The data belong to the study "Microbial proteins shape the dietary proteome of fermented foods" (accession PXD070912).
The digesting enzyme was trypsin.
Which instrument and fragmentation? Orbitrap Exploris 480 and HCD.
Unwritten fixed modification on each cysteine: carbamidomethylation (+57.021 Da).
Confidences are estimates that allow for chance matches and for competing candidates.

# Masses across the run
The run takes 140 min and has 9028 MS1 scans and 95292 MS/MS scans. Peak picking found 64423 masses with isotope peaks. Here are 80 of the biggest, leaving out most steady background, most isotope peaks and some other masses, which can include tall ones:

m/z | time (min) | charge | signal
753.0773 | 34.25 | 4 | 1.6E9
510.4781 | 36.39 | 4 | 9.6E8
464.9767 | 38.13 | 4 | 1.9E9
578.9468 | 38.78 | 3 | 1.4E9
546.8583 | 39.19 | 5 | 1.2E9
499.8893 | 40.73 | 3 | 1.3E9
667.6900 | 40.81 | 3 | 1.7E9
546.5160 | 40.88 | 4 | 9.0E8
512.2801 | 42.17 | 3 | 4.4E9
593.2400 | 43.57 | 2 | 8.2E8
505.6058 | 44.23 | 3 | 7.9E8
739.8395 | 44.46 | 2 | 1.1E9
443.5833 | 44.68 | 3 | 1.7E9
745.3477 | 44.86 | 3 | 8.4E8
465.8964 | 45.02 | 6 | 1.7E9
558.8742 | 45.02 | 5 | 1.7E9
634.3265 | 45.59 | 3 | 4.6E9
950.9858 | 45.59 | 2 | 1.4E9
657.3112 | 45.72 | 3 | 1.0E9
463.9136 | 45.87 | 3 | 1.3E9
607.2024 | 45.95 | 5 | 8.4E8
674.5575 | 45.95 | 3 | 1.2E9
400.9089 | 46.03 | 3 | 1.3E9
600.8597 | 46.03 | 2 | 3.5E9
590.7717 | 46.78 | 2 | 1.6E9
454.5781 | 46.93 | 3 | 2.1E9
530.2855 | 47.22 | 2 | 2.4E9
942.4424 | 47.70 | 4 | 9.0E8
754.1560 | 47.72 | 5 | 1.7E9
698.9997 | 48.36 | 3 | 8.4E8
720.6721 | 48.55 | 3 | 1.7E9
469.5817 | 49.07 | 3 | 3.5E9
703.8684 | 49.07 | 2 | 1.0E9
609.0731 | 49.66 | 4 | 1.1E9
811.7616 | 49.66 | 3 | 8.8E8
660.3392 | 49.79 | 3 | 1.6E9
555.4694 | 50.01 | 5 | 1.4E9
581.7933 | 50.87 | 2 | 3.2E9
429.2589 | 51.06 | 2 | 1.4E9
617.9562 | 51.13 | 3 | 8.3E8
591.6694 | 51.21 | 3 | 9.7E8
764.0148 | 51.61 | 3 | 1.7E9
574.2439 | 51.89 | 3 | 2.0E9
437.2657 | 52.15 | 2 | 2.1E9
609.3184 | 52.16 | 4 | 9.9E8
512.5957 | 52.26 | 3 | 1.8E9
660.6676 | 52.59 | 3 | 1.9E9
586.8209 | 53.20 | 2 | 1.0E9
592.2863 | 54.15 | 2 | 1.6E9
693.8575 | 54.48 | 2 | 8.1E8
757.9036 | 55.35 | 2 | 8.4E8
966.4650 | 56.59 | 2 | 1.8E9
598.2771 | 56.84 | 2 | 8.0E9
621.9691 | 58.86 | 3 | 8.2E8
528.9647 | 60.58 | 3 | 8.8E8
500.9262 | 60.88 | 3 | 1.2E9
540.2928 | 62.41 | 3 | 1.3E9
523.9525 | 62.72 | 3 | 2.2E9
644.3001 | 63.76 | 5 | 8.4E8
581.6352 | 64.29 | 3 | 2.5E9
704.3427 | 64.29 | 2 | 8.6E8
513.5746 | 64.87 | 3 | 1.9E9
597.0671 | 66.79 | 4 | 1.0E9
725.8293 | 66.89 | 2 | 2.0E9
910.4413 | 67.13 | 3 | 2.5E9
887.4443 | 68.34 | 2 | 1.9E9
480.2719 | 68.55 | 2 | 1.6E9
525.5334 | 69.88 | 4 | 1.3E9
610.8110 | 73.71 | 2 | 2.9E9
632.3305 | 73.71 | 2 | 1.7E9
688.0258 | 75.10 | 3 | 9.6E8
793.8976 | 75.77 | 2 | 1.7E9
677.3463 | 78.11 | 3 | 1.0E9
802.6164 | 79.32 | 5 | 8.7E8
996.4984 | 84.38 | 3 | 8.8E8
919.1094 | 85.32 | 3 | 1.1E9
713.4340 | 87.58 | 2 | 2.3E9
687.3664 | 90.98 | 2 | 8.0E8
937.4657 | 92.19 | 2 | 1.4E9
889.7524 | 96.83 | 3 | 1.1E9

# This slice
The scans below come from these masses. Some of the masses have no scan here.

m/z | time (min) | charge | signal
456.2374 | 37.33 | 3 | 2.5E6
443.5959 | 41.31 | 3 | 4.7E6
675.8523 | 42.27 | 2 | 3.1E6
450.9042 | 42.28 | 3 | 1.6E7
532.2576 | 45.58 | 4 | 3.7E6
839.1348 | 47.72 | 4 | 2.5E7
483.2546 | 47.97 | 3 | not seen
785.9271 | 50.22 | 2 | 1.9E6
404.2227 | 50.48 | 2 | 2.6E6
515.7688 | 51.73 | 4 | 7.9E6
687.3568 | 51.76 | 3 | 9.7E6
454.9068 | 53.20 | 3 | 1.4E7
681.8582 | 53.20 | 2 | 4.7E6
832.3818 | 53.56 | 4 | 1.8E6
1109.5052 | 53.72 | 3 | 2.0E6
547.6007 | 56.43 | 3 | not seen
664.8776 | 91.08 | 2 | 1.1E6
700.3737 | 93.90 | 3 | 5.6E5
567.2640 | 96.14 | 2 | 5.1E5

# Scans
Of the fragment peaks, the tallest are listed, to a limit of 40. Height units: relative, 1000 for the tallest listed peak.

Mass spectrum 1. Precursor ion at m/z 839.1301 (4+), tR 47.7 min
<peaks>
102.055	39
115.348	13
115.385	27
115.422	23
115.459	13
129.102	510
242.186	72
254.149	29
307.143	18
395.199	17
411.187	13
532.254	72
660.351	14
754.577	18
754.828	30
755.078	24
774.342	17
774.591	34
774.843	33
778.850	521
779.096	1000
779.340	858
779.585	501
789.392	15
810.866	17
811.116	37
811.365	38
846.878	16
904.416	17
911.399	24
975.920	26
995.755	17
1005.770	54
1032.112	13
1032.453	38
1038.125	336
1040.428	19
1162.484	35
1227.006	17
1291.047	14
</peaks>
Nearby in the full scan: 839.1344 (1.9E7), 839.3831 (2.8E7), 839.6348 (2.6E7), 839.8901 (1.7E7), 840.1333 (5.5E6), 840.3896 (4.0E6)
ID: IKPPTDEQQQRPQEEEEEEEDEKPQCK (90%)
Marked peaks: Imm-E at 102.06; y1-H2O at 129.10; b2 at 242.19; y2 at 307.14; y6^2+ at 395.20; y4 at 532.25; y5 at 660.35; y24^4+ at 754.58; y24^4+ isotope at 754.83; y24^4+ 2nd isotope at 755.08; y6 at 789.39; y26^4+ at 810.87; y26^4+ isotope at 811.12; y26^4+ 2nd isotope at 811.37; y7 at 904.42; y24^3+ at 1005.77; y25^3+ at 1038.13

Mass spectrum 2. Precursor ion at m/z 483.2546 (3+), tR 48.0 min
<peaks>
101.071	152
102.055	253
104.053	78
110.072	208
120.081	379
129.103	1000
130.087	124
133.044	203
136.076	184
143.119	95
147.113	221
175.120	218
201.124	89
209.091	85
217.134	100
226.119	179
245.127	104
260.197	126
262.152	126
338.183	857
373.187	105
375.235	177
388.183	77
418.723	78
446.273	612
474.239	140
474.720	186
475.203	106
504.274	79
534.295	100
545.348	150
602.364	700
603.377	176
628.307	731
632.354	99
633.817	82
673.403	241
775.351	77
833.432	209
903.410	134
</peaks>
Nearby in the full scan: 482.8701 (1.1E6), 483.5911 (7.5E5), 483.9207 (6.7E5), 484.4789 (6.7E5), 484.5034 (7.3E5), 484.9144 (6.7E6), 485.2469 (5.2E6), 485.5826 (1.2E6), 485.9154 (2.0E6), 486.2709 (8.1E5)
ID: NKPFQCAGVALSR (98%)
Marked peaks: Imm-Q at 101.07; Imm-F at 120.08; Imm-C(cam) at 133.04; y1 at 175.12; internal LS at 201.12; b2-NH3 at 226.12; y2-NH3 at 245.13; y2 at 262.15; internal PFQ at 373.19; y3 at 375.24; b6^2+ at 388.18; y4 at 446.27; y5 at 545.35; y6 at 602.36; y7 at 673.40; b6 at 775.35; y8 at 833.43; b8 at 903.41

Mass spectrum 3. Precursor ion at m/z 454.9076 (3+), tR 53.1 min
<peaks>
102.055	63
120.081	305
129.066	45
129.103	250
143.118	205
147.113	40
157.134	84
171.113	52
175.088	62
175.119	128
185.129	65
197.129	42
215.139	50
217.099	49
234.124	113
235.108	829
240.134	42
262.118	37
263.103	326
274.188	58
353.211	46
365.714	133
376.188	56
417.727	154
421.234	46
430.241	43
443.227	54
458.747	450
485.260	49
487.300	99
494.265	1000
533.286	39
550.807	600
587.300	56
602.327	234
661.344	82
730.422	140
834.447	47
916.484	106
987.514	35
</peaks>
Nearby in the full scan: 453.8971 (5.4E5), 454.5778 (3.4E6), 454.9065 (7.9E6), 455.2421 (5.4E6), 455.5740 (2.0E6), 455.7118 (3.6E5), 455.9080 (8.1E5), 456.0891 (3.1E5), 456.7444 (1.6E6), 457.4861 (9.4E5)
ID: N[Deamidated]FLAGEKDNVVR (98%)
Marked peaks: Imm-E at 102.06; Imm-F at 120.08; internal AG at 129.07; internal LA-CO at 157.13; y1 at 175.12; internal LA at 185.13; a2 at 235.11; b2 at 263.10; y2 at 274.19; y6^2+ at 365.71; b3 at 376.19; y7-H2O^2+ at 421.23; y8^2+ at 458.75; y9-H2O^2+ at 485.26; y4 at 487.30; y9^2+ at 494.27; y10^2+ at 550.81; y5 at 602.33; y6 at 730.42; y8 at 916.48; y9 at 987.51

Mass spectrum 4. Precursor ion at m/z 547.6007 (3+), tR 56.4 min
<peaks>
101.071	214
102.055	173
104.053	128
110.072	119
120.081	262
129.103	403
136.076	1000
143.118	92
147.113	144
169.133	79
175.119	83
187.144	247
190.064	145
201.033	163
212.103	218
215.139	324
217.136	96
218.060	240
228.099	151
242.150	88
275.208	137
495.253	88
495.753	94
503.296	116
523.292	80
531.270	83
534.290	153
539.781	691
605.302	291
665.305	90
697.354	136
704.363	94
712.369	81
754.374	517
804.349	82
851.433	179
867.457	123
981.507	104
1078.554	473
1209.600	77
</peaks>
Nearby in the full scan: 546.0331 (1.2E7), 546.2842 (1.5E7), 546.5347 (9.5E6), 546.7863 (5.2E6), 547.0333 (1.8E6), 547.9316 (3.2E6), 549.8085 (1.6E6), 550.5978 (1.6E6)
ID: GCTLMPNIGYGSDKK (99%)
Marked peaks: Imm-M at 104.05; y1-H2O at 129.10; Imm-Y at 136.08; y1 at 147.11; internal TL-CO at 187.14; a2 at 190.06; internal PN at 212.10; internal TL at 215.14; b2 at 218.06; y2 at 275.21; y10-NH3^2+ at 531.27; y5 at 534.29; y10^2+ at 539.78; y11^2+ at 605.30; y6 at 697.35; y13^2+ at 712.37; y7 at 754.37; y8 at 867.46; y9 at 981.51; y10 at 1078.55; y11 at 1209.60

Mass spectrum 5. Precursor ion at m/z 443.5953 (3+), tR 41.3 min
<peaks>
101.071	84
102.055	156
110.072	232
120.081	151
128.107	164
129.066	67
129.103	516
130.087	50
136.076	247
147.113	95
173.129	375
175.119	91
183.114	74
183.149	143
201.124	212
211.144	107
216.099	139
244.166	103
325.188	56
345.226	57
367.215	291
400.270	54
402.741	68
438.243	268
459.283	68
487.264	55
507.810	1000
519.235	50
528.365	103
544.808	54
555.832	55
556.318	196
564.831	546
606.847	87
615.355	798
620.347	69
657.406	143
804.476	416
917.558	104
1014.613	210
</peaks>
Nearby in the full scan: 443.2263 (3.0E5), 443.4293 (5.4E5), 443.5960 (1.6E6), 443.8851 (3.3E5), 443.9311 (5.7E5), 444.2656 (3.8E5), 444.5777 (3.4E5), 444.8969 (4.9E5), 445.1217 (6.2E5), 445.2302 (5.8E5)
ID: VTNPLFEKRPK (99%)
Marked peaks: Imm-E at 102.06; Imm-F at 120.08; y1-H2O at 129.10; y1-NH3 at 130.09; y1 at 147.11; a2 at 173.13; b2-H2O at 183.11; internal PL-CO at 183.15; b2 at 201.12; internal PL at 211.14; internal TN at 216.10; y2 at 244.17; internal NPL at 325.19; y3 at 400.27; y6^2+ at 402.74; y7^2+ at 459.28; y8^2+ at 507.81; y4 at 528.37; y9-NH3^2+ at 556.32; y9^2+ at 564.83; y10-NH3^2+ at 606.85; y10^2+ at 615.36; y5 at 657.41; y6 at 804.48; y7 at 917.56; y8 at 1014.61

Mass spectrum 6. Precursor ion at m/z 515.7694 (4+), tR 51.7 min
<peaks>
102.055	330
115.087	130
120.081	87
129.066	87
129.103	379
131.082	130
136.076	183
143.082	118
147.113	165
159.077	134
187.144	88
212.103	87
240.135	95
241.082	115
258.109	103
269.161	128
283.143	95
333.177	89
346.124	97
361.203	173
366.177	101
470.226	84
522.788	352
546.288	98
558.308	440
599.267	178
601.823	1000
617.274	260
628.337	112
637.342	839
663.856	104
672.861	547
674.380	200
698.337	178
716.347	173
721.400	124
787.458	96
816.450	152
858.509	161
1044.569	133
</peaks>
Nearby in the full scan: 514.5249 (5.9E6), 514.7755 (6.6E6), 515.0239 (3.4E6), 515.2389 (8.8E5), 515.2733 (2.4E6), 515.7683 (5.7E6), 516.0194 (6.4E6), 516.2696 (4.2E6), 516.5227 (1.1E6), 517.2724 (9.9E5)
ID: EKTEEVAASAGEALKNVGEK (99%)
Marked peaks: a1 at 102.06; internal AA-CO at 115.09; internal AG at 129.07; y1-H2O at 129.10; internal AS-CO at 131.08; internal AA at 143.08; y1 at 147.11; internal AS at 159.08; b2-H2O at 240.14; internal AGE at 258.11; y3 at 333.18; b4-H2O at 470.23; y10^2+ at 522.79; y5 at 546.29; y11^2+ at 558.31; b5-H2O at 599.27; y12^2+ at 601.82; b5 at 617.27; y13-H2O^2+ at 628.34; y13^2+ at 637.34; y14-H2O^2+ at 663.86; y14^2+ at 672.86; y6 at 674.38; b6-H2O at 698.34; b6 at 716.35; y8 at 858.51; y10 at 1044.57

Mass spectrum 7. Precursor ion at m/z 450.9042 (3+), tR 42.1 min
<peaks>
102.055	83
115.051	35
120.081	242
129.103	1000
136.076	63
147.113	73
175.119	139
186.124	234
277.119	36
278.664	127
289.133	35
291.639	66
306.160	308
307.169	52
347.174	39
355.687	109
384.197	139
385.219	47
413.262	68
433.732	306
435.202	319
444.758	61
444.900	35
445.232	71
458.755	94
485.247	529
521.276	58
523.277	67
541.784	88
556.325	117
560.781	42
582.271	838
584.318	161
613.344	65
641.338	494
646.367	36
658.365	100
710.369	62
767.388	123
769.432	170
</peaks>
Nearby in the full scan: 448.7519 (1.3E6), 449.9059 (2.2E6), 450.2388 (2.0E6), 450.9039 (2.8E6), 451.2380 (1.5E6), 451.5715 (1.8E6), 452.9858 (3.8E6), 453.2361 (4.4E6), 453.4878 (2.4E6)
ID: GGVRDVGKFEMR (99%)
Marked peaks: Imm-E at 102.06; b2 at 115.05; Imm-F at 120.08; y1 at 175.12; a3 at 186.12; internal FE at 277.12; y2-NH3 at 289.13; y4^2+ at 291.64; y2 at 306.16; y5-NH3^2+ at 347.17; y5^2+ at 355.69; y6^2+ at 384.20; b8^2+ at 385.22; y7^2+ at 433.73; y3 at 435.20; p-H2O^3+ at 444.90; p-NH3^3+ at 445.23; b9^2+ at 458.76; b5 at 485.25; b10^2+ at 523.28; a6 at 556.33; y9-NH3^2+ at 560.78; y4 at 582.27; b6 at 584.32; a7 at 613.34; b7 at 641.34; y5 at 710.37; y6 at 767.39; b8 at 769.43

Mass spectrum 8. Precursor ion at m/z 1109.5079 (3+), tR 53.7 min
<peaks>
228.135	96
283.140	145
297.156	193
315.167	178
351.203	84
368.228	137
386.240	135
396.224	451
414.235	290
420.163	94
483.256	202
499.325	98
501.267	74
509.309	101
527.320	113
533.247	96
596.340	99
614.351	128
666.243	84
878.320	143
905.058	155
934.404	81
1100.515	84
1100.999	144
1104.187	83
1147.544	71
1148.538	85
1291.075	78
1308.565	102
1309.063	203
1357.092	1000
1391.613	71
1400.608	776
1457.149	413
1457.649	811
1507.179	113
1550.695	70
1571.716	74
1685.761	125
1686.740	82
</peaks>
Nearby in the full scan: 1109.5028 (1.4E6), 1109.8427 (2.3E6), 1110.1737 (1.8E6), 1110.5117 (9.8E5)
ID: GGLSVISPPTEEQQQRPEEEEKPDCDEKD (90%)
Marked peaks: b3 at 228.14; b4-H2O at 297.16; b4 at 315.17; a5 at 386.24; b5-H2O at 396.22; b5 at 414.24; a6 at 499.33; b6-H2O at 509.31; b6 at 527.32; b7-H2O at 596.34; b7 at 614.35; y5 at 666.24; y7 at 878.32; y21^2+ at 1308.57; y21^2+ isotope at 1309.06; y22^2+ at 1357.09; y23-H2O^2+ at 1391.61; y23^2+ at 1400.61; y24^2+ at 1457.15; y24^2+ isotope at 1457.65

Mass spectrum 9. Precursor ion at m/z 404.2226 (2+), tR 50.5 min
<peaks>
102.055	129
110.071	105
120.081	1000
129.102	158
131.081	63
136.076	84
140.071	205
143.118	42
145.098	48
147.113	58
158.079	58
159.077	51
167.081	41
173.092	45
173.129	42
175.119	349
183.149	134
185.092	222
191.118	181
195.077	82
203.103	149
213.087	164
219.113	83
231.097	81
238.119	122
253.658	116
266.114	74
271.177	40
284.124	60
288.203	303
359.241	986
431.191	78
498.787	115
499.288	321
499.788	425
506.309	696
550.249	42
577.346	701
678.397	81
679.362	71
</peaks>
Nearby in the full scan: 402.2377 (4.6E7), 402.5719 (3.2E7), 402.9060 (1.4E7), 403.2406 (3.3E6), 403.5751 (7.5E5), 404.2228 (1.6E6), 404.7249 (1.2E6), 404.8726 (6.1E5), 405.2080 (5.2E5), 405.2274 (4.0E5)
ID: ETAFAIR (95%)
Marked peaks: a1 at 102.06; Imm-F at 120.08; internal TA-CO at 145.10; internal TA at 173.09; y1 at 175.12; internal AF-CO at 191.12; a2 at 203.10; b2-H2O at 213.09; internal AF at 219.11; b2 at 231.10; y4^2+ at 253.66; y2-NH3 at 271.18; b3-H2O at 284.12; y2 at 288.20; y3 at 359.24; b4-H2O at 431.19; y4 at 506.31; y5 at 577.35; y6 at 678.40

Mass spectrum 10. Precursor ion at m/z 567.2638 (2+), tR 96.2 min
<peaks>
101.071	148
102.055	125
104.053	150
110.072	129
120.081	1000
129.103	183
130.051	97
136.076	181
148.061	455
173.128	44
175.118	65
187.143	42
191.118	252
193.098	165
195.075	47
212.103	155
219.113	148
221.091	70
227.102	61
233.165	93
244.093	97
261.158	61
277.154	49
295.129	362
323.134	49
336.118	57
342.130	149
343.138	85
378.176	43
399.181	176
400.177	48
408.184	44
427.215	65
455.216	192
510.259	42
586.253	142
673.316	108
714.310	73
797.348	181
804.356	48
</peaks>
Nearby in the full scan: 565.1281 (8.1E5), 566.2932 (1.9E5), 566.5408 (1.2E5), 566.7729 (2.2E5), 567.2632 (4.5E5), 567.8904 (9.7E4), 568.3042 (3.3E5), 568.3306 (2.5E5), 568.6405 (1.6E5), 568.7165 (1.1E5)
ID: GYDQVYLFE (99%)
Marked peaks: Imm-Q at 101.07; Imm-E at 102.06; Imm-F at 120.08; y1-H2O at 130.05; Imm-Y at 136.08; y1 at 148.06; a2 at 193.10; b2 at 221.09; internal LF-CO at 233.17; internal DQ at 244.09; internal LF at 261.16; internal YL at 277.15; y2 at 295.13; b3 at 336.12

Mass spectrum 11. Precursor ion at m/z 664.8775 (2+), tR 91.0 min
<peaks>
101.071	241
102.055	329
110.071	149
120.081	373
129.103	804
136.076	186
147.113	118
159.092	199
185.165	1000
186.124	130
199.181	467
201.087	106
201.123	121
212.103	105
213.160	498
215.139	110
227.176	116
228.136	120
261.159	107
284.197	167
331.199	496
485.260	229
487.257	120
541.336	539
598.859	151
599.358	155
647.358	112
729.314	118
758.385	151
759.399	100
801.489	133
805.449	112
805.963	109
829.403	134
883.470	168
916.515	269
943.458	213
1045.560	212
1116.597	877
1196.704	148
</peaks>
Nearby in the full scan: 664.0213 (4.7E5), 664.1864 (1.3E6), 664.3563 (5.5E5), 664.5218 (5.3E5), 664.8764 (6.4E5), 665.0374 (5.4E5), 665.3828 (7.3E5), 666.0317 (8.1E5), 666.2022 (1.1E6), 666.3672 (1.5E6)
ID: LVAEDFLPLPSK (99%)
Marked peaks: Imm-E at 102.06; Imm-F at 120.08; y1-H2O at 129.10; y1 at 147.11; a2 at 185.17; internal AE at 201.09; b2 at 213.16; internal FL at 261.16; b3 at 284.20; y3 at 331.20; y5 at 541.34; y7 at 801.49; y8 at 916.52; y9 at 1045.56; y10 at 1116.60

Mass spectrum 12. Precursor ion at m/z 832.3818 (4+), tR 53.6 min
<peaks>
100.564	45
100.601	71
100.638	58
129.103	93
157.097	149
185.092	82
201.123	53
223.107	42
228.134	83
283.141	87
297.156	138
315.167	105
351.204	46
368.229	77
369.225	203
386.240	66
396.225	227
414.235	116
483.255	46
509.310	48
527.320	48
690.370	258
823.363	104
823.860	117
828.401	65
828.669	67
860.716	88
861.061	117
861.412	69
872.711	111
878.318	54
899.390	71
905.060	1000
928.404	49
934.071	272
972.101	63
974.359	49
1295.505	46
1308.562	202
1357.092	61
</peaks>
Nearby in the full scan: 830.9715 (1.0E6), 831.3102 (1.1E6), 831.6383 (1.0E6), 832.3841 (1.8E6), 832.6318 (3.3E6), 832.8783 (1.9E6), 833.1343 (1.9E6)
The same neutral mass as scan 8, at another charge and at about the same time. Recurring here: that scan's b3, b4, b5, b6, y7, y21^2+ and y22^2+.
ID: GGLSVISPPTEEQQQRPEEEEKPDCDEKD (90%)
Marked peaks: internal SP-CO at 157.10; internal SP at 185.09; internal LS at 201.12; b3 at 228.13; b4-H2O at 297.16; b4 at 315.17; a5 at 386.24; b5-H2O at 396.23; b5 at 414.24; b6-H2O at 509.31; b6 at 527.32; y21^3+ at 872.71; y7 at 878.32; y22^3+ at 905.06; y23^3+ at 934.07; y21^2+ at 1308.56; y22^2+ at 1357.09

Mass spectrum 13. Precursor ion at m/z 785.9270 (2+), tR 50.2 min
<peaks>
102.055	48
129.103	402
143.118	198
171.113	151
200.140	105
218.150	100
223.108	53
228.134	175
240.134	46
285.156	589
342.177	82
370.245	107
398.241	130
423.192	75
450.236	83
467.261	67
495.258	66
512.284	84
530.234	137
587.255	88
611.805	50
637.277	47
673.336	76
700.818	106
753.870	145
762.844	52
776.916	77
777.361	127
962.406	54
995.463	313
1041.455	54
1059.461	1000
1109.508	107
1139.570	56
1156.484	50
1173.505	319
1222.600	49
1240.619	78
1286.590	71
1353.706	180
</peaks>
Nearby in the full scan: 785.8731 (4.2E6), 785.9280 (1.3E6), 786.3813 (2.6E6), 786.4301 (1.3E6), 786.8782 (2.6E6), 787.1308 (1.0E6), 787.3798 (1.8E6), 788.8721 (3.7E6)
ID: VEESRPGAIAETLKA (60%); anything else (40%)
Marked peaks: Imm-E at 102.06; y2-H2O at 200.14; y2 at 218.15; b12-H2O^2+ at 611.81; p-H2O^2+ at 776.92; b11 at 1139.57; b12-H2O at 1222.60; b12 at 1240.62; b13 at 1353.71

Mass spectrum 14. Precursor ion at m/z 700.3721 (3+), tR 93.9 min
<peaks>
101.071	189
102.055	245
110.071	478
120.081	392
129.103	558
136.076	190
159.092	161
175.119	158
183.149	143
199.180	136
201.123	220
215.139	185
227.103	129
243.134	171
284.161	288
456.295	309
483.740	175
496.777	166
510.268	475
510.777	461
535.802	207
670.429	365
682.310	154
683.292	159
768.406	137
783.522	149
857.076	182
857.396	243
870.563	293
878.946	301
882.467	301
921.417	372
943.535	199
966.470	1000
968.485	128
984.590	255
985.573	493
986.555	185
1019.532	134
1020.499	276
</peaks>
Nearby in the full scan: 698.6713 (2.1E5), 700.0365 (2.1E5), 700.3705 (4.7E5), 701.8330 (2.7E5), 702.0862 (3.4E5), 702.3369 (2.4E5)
ID: IESVPELPLVVSDSAEGVEK at M+2 (60%); anything else (40%)
Marked peaks: Imm-E at 102.06; y1-H2O at 129.10; a2 at 215.14; b2 at 243.13; b7 at 768.41; y9 at 921.42; y10 at 1020.50

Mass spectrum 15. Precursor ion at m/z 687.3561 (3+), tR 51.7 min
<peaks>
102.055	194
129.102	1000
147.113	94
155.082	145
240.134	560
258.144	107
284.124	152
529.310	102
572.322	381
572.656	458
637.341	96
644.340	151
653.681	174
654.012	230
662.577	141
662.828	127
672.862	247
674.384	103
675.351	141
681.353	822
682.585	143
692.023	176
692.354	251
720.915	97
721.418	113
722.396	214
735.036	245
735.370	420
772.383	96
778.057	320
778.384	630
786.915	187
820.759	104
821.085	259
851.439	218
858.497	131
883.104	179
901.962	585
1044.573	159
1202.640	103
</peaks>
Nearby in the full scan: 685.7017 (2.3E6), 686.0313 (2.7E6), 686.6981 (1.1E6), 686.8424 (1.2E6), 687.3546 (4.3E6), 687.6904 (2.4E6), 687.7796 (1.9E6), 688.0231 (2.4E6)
The same neutral mass as scan 6, at another charge and at about the same time. Shared peaks include that scan's y1, y6, y10, y13^2+ and y14^2+.
ID: EKTEEVAASAGEALKNVGEK (99%)
Marked peaks: a1 at 102.06; y1-H2O at 129.10; y1 at 147.11; b2-H2O at 240.13; b2 at 258.14; y13^2+ at 637.34; y19^3+ at 644.34; y14^2+ at 672.86; y6 at 674.38; p-H2O^3+ at 681.35; y15^2+ at 722.40; y16^2+ at 786.92; y17^2+ at 851.44; y18^2+ at 901.96; y10 at 1044.57; y12 at 1202.64

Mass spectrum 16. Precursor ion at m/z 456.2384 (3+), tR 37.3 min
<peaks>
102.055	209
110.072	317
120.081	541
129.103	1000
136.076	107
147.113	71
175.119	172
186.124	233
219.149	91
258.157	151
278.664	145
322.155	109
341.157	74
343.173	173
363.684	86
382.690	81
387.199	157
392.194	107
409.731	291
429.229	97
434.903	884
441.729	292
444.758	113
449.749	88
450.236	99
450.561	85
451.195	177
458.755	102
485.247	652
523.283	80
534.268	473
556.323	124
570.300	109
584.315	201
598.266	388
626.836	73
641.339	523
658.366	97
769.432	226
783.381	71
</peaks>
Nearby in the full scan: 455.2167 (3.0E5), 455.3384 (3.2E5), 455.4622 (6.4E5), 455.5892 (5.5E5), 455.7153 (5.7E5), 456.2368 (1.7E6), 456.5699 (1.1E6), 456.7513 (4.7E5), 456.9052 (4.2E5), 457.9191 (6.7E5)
Against scan 7, this peptide measures about 16.00 Da heavier. Shared peaks include scan 7's b5, b6, b7, b8, b9^2+ and y1. Moved by the same mass, divided by the ion's charge: that scan's y2 to 322.16, y3 to 451.20, y4 to 598.27, y5^2+ to 363.68, y6 to 783.38.
ID: GGVRDVGKFEM[Oxidation]R (99%)
Marked peaks: Imm-E at 102.06; Imm-F at 120.08; y1 at 175.12; a3 at 186.12; y2-CH4SO at 258.16; y2 at 322.16; y5^2+ at 363.68; y3-CH4SO at 387.20; y6^2+ at 392.19; y7-CH4SO^2+ at 409.73; p-CH4SO^3+ at 434.90; y7^2+ at 441.73; b9-H2O^2+ at 449.75; p-H2O^3+ at 450.24; p-NH3^3+ at 450.56; y3 at 451.20; b9^2+ at 458.76; b5 at 485.25; y4-CH4SO at 534.27; a6 at 556.32; b6 at 584.32; y4 at 598.27; b7 at 641.34; b8 at 769.43; y6 at 783.38

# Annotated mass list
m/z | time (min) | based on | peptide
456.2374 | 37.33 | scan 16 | GGVRDVGKFEM[Oxidation]R
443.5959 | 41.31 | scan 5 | VTNPLFEKRPK
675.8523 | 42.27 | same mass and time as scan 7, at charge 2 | GGVRDVGKFEMR
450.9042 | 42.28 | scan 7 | GGVRDVGKFEMR
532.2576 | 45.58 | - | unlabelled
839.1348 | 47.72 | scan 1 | IKPPTDEQQQRPQEEEEEEEDEKPQCK
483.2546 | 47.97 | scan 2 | NKPFQCAGVALSR
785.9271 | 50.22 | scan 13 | VEESRPGAIAETLKA (uncertain)
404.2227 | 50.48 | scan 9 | ETAFAIR
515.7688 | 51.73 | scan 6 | EKTEEVAASAGEALKNVGEK
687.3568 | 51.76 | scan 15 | EKTEEVAASAGEALKNVGEK
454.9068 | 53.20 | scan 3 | N[Deamidated]FLAGEKDNVVR
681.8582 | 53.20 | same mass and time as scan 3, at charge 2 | N[Deamidated]FLAGEKDNVVR
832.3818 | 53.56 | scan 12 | GGLSVISPPTEEQQQRPEEEEKPDCDEKD
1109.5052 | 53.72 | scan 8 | GGLSVISPPTEEQQQRPEEEEKPDCDEKD
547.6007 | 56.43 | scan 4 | GCTLMPNIGYGSDKK
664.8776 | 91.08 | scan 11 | LVAEDFLPLPSK
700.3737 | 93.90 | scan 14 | IESVPELPLVVSDSAEGVEK at M+2 (uncertain)
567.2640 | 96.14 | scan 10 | GYDQVYLFE